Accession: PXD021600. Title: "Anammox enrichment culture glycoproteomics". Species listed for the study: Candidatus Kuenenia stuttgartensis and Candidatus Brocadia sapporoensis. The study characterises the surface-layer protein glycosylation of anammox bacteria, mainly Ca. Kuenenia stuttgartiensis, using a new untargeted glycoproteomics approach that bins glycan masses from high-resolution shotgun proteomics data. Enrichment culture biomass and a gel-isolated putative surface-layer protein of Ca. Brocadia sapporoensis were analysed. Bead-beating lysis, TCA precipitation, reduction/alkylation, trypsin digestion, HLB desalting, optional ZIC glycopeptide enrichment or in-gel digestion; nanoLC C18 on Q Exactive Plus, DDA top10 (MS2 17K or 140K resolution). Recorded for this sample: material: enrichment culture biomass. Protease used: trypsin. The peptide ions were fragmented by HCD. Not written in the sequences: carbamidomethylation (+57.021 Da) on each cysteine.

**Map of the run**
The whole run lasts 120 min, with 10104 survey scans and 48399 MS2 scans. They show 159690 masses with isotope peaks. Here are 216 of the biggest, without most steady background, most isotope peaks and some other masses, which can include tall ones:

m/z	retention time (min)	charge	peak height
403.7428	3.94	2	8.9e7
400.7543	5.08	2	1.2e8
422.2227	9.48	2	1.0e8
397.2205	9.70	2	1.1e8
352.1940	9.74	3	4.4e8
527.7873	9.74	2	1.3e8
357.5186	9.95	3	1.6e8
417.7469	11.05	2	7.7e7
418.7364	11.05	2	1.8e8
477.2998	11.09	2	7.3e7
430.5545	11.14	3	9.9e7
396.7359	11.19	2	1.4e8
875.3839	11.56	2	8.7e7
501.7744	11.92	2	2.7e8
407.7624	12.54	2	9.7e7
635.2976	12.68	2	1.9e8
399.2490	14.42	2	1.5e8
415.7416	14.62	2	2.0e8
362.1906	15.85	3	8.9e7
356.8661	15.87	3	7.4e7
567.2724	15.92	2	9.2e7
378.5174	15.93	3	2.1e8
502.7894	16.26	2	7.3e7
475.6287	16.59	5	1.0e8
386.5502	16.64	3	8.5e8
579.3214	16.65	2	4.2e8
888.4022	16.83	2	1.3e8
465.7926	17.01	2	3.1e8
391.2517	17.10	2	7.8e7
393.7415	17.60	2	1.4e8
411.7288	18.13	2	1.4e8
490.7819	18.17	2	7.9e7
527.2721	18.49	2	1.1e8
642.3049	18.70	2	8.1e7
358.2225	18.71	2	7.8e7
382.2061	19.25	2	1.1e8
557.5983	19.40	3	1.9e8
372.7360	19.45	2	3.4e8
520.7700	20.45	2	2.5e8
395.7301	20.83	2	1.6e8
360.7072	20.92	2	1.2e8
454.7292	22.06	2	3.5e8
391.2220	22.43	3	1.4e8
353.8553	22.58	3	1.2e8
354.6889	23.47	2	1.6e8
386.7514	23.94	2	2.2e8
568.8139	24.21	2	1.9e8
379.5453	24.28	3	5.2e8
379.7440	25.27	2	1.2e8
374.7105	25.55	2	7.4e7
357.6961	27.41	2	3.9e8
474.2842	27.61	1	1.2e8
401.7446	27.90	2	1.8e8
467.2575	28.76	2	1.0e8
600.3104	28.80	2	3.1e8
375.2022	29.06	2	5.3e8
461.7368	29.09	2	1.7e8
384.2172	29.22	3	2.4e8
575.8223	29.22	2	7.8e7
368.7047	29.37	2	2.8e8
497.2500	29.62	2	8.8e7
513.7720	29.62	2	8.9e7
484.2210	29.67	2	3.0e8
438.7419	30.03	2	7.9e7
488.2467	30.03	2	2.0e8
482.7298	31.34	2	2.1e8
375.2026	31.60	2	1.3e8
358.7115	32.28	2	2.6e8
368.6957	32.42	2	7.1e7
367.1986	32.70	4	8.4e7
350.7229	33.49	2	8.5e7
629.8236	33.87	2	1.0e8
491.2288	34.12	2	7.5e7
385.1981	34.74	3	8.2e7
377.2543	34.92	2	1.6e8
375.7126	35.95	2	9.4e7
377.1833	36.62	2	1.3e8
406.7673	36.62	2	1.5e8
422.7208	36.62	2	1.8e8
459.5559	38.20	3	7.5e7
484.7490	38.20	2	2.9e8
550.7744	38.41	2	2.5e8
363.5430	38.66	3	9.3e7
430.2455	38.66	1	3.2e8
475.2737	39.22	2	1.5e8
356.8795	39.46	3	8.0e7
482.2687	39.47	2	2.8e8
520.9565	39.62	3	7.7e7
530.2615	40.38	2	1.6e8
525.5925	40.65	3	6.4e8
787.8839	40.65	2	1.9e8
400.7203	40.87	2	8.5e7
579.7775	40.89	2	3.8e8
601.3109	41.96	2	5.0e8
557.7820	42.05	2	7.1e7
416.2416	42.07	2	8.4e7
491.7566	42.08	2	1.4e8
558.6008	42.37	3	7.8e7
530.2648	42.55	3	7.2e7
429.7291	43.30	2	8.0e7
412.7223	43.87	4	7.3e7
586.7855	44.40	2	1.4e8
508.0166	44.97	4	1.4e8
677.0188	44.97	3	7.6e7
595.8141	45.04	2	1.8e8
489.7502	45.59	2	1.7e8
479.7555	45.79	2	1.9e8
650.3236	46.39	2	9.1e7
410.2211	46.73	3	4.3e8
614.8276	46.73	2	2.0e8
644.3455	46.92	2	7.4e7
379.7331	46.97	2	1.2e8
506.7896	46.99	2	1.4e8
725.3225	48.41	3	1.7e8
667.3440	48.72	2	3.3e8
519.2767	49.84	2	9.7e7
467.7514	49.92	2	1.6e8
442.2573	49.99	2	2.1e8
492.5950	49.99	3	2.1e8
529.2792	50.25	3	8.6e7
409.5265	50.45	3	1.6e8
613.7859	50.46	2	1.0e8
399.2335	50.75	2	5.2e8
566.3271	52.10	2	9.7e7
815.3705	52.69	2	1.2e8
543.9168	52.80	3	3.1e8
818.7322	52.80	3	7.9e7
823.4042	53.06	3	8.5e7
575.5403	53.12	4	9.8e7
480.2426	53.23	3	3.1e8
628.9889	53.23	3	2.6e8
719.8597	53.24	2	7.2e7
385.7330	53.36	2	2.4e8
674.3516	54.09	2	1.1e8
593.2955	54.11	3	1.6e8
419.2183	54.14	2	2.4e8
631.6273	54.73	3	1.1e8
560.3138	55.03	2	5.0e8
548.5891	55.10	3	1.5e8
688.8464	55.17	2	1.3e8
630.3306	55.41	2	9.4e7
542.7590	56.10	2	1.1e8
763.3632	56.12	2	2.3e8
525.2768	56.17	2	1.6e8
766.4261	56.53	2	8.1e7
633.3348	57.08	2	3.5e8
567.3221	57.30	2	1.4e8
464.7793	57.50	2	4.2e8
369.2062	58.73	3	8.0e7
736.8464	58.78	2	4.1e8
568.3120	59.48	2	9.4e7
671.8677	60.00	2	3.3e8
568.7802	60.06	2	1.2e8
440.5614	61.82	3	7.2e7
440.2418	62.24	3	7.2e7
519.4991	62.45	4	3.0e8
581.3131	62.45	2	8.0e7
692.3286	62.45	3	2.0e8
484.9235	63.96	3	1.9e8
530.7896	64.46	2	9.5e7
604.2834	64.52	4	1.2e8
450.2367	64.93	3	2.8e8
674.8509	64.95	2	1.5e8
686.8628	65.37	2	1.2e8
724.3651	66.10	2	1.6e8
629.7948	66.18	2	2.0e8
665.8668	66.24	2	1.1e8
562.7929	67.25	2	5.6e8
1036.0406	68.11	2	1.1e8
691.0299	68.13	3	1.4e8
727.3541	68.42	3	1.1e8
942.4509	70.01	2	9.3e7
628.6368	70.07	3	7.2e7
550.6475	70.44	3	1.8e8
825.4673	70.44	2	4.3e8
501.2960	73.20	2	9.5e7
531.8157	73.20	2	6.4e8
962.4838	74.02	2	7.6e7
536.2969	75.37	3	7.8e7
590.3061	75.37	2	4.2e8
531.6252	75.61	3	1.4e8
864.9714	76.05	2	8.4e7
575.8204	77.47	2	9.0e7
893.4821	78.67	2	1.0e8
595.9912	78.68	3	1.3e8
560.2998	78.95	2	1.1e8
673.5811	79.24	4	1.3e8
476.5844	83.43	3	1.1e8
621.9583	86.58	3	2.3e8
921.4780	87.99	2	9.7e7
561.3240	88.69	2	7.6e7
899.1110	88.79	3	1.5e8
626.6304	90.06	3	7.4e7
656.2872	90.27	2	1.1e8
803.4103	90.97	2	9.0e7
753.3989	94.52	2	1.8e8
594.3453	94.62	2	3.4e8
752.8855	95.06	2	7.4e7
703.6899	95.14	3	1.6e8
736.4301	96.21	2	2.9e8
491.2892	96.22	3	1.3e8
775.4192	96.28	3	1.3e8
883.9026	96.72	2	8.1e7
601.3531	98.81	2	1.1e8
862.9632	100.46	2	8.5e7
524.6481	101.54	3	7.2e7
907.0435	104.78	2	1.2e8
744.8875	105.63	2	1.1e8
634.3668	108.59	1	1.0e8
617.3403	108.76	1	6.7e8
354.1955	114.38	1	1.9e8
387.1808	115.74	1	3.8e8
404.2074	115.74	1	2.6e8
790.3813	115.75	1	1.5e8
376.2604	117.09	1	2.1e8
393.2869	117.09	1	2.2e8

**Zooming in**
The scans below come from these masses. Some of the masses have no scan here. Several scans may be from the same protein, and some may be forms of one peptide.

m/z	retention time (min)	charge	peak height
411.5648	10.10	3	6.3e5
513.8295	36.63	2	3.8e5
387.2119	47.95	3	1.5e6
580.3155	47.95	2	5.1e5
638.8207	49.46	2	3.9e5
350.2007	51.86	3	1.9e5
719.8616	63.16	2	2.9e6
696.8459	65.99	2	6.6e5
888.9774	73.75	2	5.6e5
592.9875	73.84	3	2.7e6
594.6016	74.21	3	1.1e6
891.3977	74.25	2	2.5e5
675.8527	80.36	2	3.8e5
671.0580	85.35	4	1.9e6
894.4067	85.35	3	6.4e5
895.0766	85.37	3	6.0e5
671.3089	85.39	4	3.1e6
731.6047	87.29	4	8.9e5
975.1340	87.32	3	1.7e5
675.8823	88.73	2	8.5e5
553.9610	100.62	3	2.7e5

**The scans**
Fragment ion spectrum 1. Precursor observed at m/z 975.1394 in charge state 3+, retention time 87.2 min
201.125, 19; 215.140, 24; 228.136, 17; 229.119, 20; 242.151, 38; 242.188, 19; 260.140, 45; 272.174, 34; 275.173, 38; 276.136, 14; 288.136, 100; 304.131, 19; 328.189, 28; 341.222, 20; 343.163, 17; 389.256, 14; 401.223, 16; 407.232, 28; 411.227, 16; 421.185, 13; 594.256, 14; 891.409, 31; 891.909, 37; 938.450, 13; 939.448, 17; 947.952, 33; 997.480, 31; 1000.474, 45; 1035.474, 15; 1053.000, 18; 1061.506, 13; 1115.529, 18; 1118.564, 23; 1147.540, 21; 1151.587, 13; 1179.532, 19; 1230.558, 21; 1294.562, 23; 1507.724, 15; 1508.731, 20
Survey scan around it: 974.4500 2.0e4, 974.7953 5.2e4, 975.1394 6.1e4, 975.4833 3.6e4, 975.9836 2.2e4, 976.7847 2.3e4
Hits: {"LKFFQEYGKGDEWFFPEHTEPYK selected as M+1": "90%"}
Source protein: Cytochrome c family protein (KsCSTR_29640, Q1Q5N8, Kuenenia stuttgartiensis)
What each peak is: y3 = 407.23 | y8 = 1000.47 | y9 = 1147.54 | y14²⁺ = 891.41 | b2 = 242.19 | b3 = 389.26 | y14²⁺ iso1 = 891.91

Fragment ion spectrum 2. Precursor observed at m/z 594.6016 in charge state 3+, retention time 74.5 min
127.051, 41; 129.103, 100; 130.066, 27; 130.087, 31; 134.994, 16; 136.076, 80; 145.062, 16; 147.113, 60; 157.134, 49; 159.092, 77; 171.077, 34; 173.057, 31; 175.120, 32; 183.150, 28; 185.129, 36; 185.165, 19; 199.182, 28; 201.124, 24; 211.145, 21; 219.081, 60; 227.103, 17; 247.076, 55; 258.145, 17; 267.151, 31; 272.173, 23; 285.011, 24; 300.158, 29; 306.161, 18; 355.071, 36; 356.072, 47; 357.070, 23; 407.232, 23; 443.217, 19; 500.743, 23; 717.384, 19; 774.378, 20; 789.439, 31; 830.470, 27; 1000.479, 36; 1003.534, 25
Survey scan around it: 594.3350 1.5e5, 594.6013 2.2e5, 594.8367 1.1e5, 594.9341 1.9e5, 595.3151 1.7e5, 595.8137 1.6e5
Hits: {"GDEWFFPEHTEPYK": "90%"}
Source protein: Cytochrome c family protein (KsCSTR_29640, Q1Q5N8, Kuenenia stuttgartiensis)
What each peak is: y1 = 147.11 | y3 = 407.23 | y6 = 774.38 | y8 = 1000.48 | y8²⁺ = 500.74 | b2 = 173.06 | y1-H2O = 129.10 | y1-NH3 = 130.09 | a2 = 145.06 | imm. Y = 136.08 | imm. W = 159.09

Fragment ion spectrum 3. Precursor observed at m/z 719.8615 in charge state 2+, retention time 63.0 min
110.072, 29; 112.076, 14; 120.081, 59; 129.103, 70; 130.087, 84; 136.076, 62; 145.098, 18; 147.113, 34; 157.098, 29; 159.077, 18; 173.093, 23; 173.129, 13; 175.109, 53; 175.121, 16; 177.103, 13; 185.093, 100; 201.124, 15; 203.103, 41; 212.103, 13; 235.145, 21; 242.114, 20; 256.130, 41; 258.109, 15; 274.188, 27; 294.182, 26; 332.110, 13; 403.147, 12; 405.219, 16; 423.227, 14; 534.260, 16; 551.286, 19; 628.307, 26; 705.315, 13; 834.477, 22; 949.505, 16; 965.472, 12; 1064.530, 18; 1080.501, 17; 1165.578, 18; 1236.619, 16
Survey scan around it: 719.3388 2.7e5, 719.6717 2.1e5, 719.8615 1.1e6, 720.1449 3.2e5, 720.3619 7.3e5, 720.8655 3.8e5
Hits: {"TTATDDIGLQEFK": "99%"}
Source protein: Cytochrome c family protein (KsCSTR_29640, Q1Q5N8, Kuenenia stuttgartiensis)
What each peak is: y1 = 147.11 | y2 = 294.18 | y3 = 423.23 | y4 = 551.29 | y7 = 834.48 | y8 = 949.51 | y9 = 1064.53 | y10 = 1165.58 | y11 = 1236.62 | b2 = 203.10 | y1-H2O = 129.10 | y1-NH3 = 130.09 | y3-H2O = 405.22 | y4-NH3 = 534.26 | b2-H2O = 185.09 | b3-H2O = 256.13 | a2 = 175.11 | internal-TA-CO = 145.10 | internal-TA = 173.09 | internal-QE = 258.11 | internal-TDD = 332.11 | internal-ATDD = 403.15 | imm. F = 120.08

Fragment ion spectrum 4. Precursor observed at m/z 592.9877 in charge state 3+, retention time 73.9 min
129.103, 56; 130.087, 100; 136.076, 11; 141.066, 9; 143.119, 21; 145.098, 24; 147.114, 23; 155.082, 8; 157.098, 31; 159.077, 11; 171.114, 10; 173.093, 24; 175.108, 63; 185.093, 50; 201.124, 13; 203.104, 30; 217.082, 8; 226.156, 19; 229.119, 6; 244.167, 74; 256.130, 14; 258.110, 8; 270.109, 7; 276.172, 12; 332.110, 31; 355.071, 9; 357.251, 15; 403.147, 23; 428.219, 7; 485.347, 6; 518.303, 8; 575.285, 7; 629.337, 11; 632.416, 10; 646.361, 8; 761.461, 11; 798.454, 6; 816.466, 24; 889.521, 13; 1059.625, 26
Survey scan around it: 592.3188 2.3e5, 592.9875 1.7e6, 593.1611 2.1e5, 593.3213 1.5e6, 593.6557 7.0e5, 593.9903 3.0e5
Relative to scan 3, the neutral mass is about 338.23 Da heavier. The peaks in common include that scan's b2 and y1. Shifted by that mass: that scan's y2 to 632.42 (y5 here), y3 to 761.46 (y6 here), y4 to 889.52 (y7 here).
Hits: {"TTATDDIGLQEFKLPK": "99%"}
Source protein: Cytochrome c family protein (KsCSTR_29640, Q1Q5N8, Kuenenia stuttgartiensis)
What each peak is: y1 = 147.11 | y2 = 244.17 | y3 = 357.25 | y4 = 485.35 | y5 = 632.42 | y6 = 761.46 | y7 = 889.52 | y9 = 1059.63 | b2 = 203.10 | y1-H2O = 129.10 | y1-NH3 = 130.09 | y2-H2O = 226.16 | b2-H2O = 185.09 | b3-H2O = 256.13 | a2 = 175.11 | internal-IG-CO = 143.12 | internal-TA-CO = 145.10 | internal-TA-H2O = 155.08 | internal-IG = 171.11 | internal-TA = 173.09 | internal-DI-CO = 201.12 | internal-TD = 217.08 | internal-DI = 229.12 | internal-QE = 258.11 | internal-FK = 276.17 | internal-TDD = 332.11 | internal-ATDD = 403.15 | internal-GLQE = 428.22 | internal-EFKL = 518.30

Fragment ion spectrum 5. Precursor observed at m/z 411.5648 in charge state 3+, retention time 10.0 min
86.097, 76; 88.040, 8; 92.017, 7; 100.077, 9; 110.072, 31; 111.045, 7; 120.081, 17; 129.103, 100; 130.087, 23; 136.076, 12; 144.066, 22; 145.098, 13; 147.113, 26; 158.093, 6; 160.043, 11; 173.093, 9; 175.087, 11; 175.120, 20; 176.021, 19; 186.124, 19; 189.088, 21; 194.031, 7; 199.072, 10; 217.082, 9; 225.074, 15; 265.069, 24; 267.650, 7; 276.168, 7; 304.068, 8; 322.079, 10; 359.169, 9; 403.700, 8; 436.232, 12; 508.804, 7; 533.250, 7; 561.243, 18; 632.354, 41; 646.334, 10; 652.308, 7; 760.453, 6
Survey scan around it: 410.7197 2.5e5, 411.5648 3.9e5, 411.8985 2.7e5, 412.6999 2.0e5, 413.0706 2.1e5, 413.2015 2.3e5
Hits: {"DTAGKKPVFNR": "99%"}
Source protein: Glutamine--tRNA ligase (glnS, Q1PWN9, Kuenenia stuttgartiensis)
What each peak is: y1 = 175.12 | y3 = 436.23 | y5 = 632.35 | y6 = 760.45 | y9²⁺ = 508.80 | b2 = 217.08 | y1-NH3 = 158.09 | b2-H2O = 199.07 | a1 = 88.04 | a2 = 189.09 | imm. F = 120.08

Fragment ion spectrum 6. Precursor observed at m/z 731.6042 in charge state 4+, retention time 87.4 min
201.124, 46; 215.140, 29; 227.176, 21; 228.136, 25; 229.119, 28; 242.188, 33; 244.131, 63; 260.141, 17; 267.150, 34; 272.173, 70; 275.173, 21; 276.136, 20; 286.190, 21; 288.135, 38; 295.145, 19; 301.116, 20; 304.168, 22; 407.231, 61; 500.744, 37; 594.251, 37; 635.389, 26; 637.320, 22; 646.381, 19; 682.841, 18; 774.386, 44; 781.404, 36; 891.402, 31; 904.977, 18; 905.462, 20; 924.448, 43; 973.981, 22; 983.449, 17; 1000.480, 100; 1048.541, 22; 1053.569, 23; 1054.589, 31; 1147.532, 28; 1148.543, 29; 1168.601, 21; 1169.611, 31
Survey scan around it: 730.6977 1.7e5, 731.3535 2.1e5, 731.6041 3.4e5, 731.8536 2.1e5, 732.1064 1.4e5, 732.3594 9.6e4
Hits: {"LKFFQEYGKGDEWFFPEHTEPYK selected as M+1": "90%"}
Source protein: Cytochrome c family protein (KsCSTR_29640, Q1Q5N8, Kuenenia stuttgartiensis)
What each peak is: y3 = 407.23 | y5 = 637.32 | y6 = 774.39 | y8 = 1000.48 | y8²⁺ = 500.74 | y14²⁺ = 891.40 | b2 = 242.19 | y8-NH3 = 983.45 | b5-H2O = 646.38 | internal-PEHTE = 594.25

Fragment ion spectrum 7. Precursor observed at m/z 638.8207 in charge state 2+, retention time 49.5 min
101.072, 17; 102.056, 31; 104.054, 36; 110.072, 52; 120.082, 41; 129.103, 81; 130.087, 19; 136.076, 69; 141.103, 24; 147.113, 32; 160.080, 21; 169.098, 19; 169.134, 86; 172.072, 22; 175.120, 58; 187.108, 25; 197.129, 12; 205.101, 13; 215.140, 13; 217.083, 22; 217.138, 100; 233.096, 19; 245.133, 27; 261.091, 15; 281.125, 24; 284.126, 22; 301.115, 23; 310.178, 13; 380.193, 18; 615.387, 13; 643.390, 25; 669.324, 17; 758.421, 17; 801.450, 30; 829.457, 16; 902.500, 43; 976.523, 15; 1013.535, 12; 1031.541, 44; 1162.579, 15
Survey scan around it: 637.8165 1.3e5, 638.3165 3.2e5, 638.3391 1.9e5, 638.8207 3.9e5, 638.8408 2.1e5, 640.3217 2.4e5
Hits: {"NGEFADGAQVLR": "99%"}
Source protein: Glutamine--tRNA ligase (glnS, Q1PWN9, Kuenenia stuttgartiensis)
What each peak is: y1 = 175.12 | y6 = 643.39 | y7 = 758.42 | y8 = 829.46 | y9 = 976.52 | y11 = 1162.58 | b2 = 172.07 | b3 = 301.12 | imm. Q = 101.07 | imm. E = 102.06 | imm. F = 120.08
Another precursor seems to contribute: IMETGEEVIVR, charge 2, m/z 638.34; its peaks: b2 = 245.13 | y5 = 615.39 | y7 = 801.45 | y8 = 902.50 | y9 = 1031.54

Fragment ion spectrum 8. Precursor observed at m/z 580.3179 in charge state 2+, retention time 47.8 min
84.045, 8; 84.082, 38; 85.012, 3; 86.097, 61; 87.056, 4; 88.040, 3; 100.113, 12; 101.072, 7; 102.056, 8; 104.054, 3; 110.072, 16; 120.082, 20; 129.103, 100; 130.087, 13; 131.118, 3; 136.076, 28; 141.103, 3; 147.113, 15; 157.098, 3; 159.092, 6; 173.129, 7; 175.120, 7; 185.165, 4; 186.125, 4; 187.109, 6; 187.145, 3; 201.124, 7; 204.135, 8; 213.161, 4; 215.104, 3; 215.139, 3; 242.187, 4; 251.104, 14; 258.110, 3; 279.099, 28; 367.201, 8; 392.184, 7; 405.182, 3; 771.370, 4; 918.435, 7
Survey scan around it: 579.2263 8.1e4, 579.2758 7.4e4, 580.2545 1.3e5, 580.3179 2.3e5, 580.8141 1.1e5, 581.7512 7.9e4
Hits: {"LKFFQEYGK": "90%"}
Source protein: Cytochrome c family protein (KsCSTR_29640, Q1Q5N8, Kuenenia stuttgartiensis)
What each peak is: y1 = 147.11 | y2 = 204.14 | y3 = 367.20 | y6 = 771.37 | y7 = 918.44 | b2 = 242.19 | y1-H2O = 129.10 | y1-NH3 = 130.09 | y2-H2O = 186.13 | y2-NH3 = 187.11 | internal-FQE = 405.18 | imm. E-H2O = 84.05 | imm. K-NH3 = 84.08 | imm. L/I = 86.10 | imm. Q = 101.07 | imm. E = 102.06 | imm. F = 120.08 | imm. Y = 136.08

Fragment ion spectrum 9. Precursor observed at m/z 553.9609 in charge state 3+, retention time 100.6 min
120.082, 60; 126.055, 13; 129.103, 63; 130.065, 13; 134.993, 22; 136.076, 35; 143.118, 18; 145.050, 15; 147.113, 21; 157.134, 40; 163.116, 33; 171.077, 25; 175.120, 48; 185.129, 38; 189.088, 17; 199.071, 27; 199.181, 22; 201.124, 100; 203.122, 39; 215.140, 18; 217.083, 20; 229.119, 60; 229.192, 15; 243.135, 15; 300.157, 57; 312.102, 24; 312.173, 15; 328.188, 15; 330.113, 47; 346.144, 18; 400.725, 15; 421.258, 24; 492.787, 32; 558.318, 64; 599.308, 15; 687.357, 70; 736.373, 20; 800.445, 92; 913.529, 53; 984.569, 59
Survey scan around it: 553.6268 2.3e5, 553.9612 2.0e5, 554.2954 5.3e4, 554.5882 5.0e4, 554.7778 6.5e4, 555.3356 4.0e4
Hits: {"ESMVDIALLEHFVR selected as M+1": "99%"}
Source protein: Glutamine--tRNA ligase (glnS, Q1PWN9, Kuenenia stuttgartiensis)
What each peak is: y1 = 175.12 | y3 = 421.26 | y4 = 558.32 | y5 = 687.36 | y6 = 800.45 | y6²⁺ = 400.73 | y7 = 913.53 | y8 = 984.57 | y8²⁺ = 492.79 | b2 = 217.08 | b2-H2O = 199.07 | b3-H2O = 330.11 | a2 = 189.09 | internal-IA-CO = 157.13 | internal-IA = 185.13 | internal-DI-CO = 201.12 | internal-LE-CO = 215.14 | internal-DI = 229.12 | internal-LE = 243.14 | internal-DIA = 300.16 | internal-VDI = 328.19 | internal-MVD = 346.14 | imm. F = 120.08

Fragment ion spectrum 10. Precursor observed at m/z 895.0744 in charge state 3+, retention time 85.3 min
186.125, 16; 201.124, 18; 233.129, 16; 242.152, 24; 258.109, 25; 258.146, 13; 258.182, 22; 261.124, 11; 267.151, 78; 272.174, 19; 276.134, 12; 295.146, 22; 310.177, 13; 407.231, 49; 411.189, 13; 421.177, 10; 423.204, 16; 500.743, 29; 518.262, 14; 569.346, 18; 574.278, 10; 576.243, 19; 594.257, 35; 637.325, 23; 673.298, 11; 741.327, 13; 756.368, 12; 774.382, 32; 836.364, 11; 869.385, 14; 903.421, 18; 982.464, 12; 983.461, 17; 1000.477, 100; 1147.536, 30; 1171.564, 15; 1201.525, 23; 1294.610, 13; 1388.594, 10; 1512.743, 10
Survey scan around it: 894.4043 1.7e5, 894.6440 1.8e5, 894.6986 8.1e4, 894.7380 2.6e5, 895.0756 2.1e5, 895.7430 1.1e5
Hits: {"FFQEYGKGDEWFFPEHTEPYK selected as M+2": "99%"}
Source protein: Cytochrome c family protein (KsCSTR_29640, Q1Q5N8, Kuenenia stuttgartiensis)
What each peak is: y2 = 310.18 | y3 = 407.23 | y5 = 637.33 | y6 = 774.38 | y7 = 903.42 | y8 = 1000.48 | y8²⁺ = 500.74 | y9 = 1147.54 | y9²⁺ = 574.28 | y10 = 1294.61 | b2 = 295.15 | b3 = 423.20 | b10 = 1201.53 | y4-H2O = 518.26 | y6-H2O = 756.37 | y8-H2O = 982.46 | y8-NH3 = 983.46 | a2 = 267.15 | internal-GK = 186.13 | internal-PY-CO = 233.13 | internal-QE = 258.11 | internal-PY = 261.12 | internal-FQ = 276.13 | internal-QEY = 421.18 | internal-PEHTE = 594.26

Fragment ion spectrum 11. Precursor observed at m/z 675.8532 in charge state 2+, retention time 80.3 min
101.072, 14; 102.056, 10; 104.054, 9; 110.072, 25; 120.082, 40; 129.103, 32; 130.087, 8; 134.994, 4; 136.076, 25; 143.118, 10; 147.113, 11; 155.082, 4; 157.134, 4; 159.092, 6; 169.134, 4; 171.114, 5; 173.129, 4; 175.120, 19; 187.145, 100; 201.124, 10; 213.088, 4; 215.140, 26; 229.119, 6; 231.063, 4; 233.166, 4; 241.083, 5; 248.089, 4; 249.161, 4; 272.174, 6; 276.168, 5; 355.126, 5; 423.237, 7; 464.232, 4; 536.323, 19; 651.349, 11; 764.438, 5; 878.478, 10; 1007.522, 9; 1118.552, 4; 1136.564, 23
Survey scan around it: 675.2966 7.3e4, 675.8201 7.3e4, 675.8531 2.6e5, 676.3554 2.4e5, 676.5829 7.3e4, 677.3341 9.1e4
Hits: {"TIEENLDLFTR": "99%"}
Source protein: Glutamine--tRNA ligase (glnS, Q1PWN9, Kuenenia stuttgartiensis)
What each peak is: y1 = 175.12 | y2 = 276.17 | y3 = 423.24 | y4 = 536.32 | y5 = 651.35 | y6 = 764.44 | y7 = 878.48 | y8 = 1007.52 | y9 = 1136.56 | b2 = 215.14 | y9-H2O = 1118.55 | a2 = 187.15 | internal-LD-CO = 201.12 | internal-LD = 229.12 | imm. E = 102.06 | imm. F = 120.08

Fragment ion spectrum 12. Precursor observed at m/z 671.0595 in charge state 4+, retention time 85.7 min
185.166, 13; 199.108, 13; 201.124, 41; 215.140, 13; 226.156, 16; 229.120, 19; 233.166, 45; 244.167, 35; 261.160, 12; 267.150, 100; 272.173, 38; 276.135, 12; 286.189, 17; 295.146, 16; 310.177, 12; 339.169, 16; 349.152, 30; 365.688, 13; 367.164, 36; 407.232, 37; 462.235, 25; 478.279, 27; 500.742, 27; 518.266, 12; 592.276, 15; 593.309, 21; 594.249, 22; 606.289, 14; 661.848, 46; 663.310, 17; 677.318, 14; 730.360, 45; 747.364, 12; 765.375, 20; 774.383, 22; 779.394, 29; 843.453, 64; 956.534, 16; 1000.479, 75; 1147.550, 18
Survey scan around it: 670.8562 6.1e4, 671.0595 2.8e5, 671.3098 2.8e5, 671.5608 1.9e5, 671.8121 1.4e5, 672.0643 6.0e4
Compared with scan 2, the neutral mass is about 899.43 Da heavier. Recurring here: scan 2's y3, y6, y8 and y8²⁺.
Hits: {"FFQEYGKGDEWFFPEHTEPYK": "90%"}
Source protein: Cytochrome c family protein (KsCSTR_29640, Q1Q5N8, Kuenenia stuttgartiensis)
What each peak is: y2 = 310.18 | y3 = 407.23 | y6 = 774.38 | y8 = 1000.48 | y8²⁺ = 500.74 | y9 = 1147.55 | b2 = 295.15 | y4-H2O = 518.27 | a2 = 267.15

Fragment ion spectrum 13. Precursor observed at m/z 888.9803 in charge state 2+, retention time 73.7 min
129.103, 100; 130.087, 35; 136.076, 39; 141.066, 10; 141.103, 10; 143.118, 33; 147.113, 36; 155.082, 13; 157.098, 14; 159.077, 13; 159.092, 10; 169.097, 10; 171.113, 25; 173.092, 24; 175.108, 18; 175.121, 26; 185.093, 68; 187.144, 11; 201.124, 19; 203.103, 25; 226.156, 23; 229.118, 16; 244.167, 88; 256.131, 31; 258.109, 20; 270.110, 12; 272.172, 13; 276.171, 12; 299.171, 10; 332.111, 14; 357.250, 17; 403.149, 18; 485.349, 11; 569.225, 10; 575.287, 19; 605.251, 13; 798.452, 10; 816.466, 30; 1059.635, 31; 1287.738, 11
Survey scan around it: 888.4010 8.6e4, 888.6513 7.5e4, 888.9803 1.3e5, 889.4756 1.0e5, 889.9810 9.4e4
The same neutral mass as scan 4, at another charge and at about the same time. The peaks in common include that scan's b2, y1, y2, y3, y4 and y9.
Hits: {"TTATDDIGLQEFKLPK": "99%"}
Source protein: Cytochrome c family protein (KsCSTR_29640, Q1Q5N8, Kuenenia stuttgartiensis)
What each peak is: y1 = 147.11 | y2 = 244.17 | y3 = 357.25 | y4 = 485.35 | y9 = 1059.64 | y11 = 1287.74 | b2 = 203.10 | b6 = 605.25 | y1-H2O = 129.10 | y1-NH3 = 130.09 | y2-H2O = 226.16 | b2-H2O = 185.09 | b3-H2O = 256.13 | a2 = 175.11 | internal-IG-CO = 143.12 | internal-TA-H2O = 155.08 | internal-IG = 171.11 | internal-TA = 173.09 | internal-DI-CO = 201.12 | internal-DI = 229.12 | internal-QE = 258.11 | internal-FK = 276.17 | internal-GLQ = 299.17 | internal-TDD = 332.11 | internal-ATDD = 403.15

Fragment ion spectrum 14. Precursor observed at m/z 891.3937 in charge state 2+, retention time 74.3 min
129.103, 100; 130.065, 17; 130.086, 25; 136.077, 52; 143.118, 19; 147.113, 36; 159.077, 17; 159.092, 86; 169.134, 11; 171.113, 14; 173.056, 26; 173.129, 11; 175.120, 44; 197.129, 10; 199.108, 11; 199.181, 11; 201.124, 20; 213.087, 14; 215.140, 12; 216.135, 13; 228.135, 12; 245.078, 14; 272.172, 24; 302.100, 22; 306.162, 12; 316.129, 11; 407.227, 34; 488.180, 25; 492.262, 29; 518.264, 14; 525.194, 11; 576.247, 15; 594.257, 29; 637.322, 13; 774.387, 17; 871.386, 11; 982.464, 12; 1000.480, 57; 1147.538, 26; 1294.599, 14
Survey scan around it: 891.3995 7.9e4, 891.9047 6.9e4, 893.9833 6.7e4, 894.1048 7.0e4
Same neutral mass as scan 2, in a different charge state and at about the same time. Shared peaks include scan 2's b2, y1, y3, y6 and y8.
Hits: {"GDEWFFPEHTEPYK": "90%"}
Source protein: Cytochrome c family protein (KsCSTR_29640, Q1Q5N8, Kuenenia stuttgartiensis)
What each peak is: y1 = 147.11 | y3 = 407.23 | y5 = 637.32 | y6 = 774.39 | y8 = 1000.48 | y9 = 1147.54 | y10 = 1294.60 | b2 = 173.06 | b3 = 302.10 | b4 = 488.18 | y1-H2O = 129.10 | y1-NH3 = 130.09 | y4-H2O = 518.26 | y8-H2O = 982.46 | internal-DE = 245.08 | internal-EW = 316.13 | internal-PEHTE = 594.26 | imm. Y = 136.08 | imm. W = 159.09

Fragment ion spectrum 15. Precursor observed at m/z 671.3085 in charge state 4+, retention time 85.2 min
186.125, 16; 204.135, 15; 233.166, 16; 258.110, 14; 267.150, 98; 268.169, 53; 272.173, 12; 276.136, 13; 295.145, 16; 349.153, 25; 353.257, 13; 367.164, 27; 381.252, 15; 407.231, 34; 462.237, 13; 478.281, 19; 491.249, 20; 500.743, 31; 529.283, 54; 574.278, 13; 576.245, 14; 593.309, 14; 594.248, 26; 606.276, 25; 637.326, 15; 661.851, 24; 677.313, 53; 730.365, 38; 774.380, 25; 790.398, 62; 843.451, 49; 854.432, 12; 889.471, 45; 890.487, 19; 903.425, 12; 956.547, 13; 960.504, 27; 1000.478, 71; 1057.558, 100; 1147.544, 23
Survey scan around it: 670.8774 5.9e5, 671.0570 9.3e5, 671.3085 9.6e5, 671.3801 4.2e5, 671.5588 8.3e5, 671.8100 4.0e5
Hits: {"FFQEYGKGDEWFFPEHTEPYK selected as M+1": "90%"}
Source protein: Cytochrome c family protein (KsCSTR_29640, Q1Q5N8, Kuenenia stuttgartiensis)
What each peak is: y3 = 407.23 | y5 = 637.33 | y6 = 774.38 | y7 = 903.43 | y8 = 1000.48 | y8²⁺ = 500.74 | y9 = 1147.54 | y9²⁺ = 574.28 | b2 = 295.15 | a2 = 267.15

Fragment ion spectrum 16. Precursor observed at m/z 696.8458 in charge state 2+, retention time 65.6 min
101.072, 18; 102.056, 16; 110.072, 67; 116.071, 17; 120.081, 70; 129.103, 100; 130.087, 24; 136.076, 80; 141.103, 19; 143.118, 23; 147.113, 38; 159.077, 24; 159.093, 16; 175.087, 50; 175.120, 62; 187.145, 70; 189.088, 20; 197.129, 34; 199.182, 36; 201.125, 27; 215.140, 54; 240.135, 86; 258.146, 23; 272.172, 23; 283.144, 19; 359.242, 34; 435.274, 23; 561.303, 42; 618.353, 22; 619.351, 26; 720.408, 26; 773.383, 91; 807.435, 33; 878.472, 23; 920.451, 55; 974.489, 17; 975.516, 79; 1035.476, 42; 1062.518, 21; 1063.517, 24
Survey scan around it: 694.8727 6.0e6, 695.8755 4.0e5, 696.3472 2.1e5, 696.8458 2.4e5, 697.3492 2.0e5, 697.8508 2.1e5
Hits: {"STDNPASGIDFIR": "99%"}
Source protein: Glutamine--tRNA ligase (glnS, Q1PWN9, Kuenenia stuttgartiensis)
What each peak is: y1 = 175.12 | y3 = 435.27 | y6 = 720.41 | y7 = 807.44 | y8 = 878.47 | y9 = 975.52 | b2 = 189.09 | internal-SGI-H2O = 240.14 | internal-SGI = 258.15 | imm. F = 120.08

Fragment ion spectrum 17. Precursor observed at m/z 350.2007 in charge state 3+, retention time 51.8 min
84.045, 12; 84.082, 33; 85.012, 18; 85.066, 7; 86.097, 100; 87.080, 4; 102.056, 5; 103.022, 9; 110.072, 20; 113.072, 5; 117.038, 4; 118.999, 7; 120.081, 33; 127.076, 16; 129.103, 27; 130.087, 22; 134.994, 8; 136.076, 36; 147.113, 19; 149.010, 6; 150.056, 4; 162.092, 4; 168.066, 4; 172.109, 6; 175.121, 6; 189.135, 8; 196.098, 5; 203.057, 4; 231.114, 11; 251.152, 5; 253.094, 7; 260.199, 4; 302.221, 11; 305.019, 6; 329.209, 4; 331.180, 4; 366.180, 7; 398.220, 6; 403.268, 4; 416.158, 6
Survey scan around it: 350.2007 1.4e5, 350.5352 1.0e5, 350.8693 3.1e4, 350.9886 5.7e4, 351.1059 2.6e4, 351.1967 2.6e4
Hits: {"LYDHLFIK": "90%"}
Source protein: Glutamine--tRNA ligase (glnS, Q1PWN9, Kuenenia stuttgartiensis)
What each peak is: y1 = 147.11 | y2 = 260.20 | y5²⁺ = 329.21 | y1-H2O = 129.10 | y1-NH3 = 130.09 | internal-HL = 251.15 | internal-DH = 253.09 | internal-DHL = 366.18 | internal-HLF = 398.22 | internal-YDH = 416.16 | imm. K-NH3 = 84.08 | imm. L/I = 86.10 | imm. H = 110.07 | imm. F = 120.08 | imm. Y = 136.08

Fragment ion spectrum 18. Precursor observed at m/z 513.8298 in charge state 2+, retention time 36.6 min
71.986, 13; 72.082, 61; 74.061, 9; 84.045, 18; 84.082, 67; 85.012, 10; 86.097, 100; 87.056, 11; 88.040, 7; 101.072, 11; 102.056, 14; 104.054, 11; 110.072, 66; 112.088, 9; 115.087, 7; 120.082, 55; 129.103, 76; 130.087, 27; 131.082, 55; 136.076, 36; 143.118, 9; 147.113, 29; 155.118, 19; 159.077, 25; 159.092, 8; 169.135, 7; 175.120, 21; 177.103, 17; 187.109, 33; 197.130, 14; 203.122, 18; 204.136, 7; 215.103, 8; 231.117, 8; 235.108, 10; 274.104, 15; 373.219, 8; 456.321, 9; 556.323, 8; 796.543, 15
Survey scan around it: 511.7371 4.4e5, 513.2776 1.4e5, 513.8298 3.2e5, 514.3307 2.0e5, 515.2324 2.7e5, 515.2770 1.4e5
Hits: {"VMAVLRPLK": "90%"}
Source protein: Glutamine--tRNA ligase (glnS, Q1PWN9, Kuenenia stuttgartiensis)
What each peak is: y1 = 147.11 | y7 = 796.54 | b2 = 231.12 | y1-H2O = 129.10 | y1-NH3 = 130.09 | a2 = 203.12 | imm. V = 72.08 | imm. K-NH3 = 84.08 | imm. L/I = 86.10 | imm. M = 104.05 | imm. R-NH3 = 112.09

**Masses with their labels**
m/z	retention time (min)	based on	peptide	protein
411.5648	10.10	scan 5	DTAGKKPVFNR	glnS
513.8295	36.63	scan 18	VMAVLRPLK	glnS
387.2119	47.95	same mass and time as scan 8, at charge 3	LKFFQEYGK	Cytochrome c family protein (Q1Q5N8)
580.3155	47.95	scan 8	LKFFQEYGK	Cytochrome c family protein (Q1Q5N8)
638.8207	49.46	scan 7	NGEFADGAQVLR	glnS
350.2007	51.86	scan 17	LYDHLFIK	glnS
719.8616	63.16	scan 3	TTATDDIGLQEFK	Cytochrome c family protein (Q1Q5N8)
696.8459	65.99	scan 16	STDNPASGIDFIR	glnS
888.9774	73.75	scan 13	TTATDDIGLQEFKLPK	Cytochrome c family protein (Q1Q5N8)
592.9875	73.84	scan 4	TTATDDIGLQEFKLPK	Cytochrome c family protein (Q1Q5N8)
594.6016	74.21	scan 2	GDEWFFPEHTEPYK	Cytochrome c family protein (Q1Q5N8)
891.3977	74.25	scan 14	GDEWFFPEHTEPYK	Cytochrome c family protein (Q1Q5N8)
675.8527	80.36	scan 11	TIEENLDLFTR	glnS
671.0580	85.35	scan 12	FFQEYGKGDEWFFPEHTEPYK	Cytochrome c family protein (Q1Q5N8)
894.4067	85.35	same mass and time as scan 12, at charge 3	FFQEYGKGDEWFFPEHTEPYK	Cytochrome c family protein (Q1Q5N8)
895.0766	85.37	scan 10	FFQEYGKGDEWFFPEHTEPYK selected as M+2	Cytochrome c family protein (Q1Q5N8)
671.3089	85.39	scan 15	FFQEYGKGDEWFFPEHTEPYK selected as M+1	Cytochrome c family protein (Q1Q5N8)
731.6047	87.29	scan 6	LKFFQEYGKGDEWFFPEHTEPYK selected as M+1	Cytochrome c family protein (Q1Q5N8)
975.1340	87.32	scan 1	LKFFQEYGKGDEWFFPEHTEPYK selected as M+1	Cytochrome c family protein (Q1Q5N8)
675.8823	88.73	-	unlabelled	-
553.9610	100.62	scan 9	ESMVDIALLEHFVR selected as M+1	glnS

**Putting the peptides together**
- Scans 1, 2, 3, 4, 6, 8, 10, 12, 13, 14 and 15: 6 peptides of Cytochrome c family protein (KsCSTR_29640, Q1Q5N8, Kuenenia stuttgartiensis). These scans cover residues 323-361 of its 363 residues.
- Scans 5, 7, 9, 11, 16, 17 and 18: 7 peptides of Glutamine--tRNA ligase (glnS, Q1PWN9, Kuenenia stuttgartiensis). These scans cover residues 2-14, 153-163, 166-177, 323-336, 346-354, 477-484 and 540-550 of its 567 residues.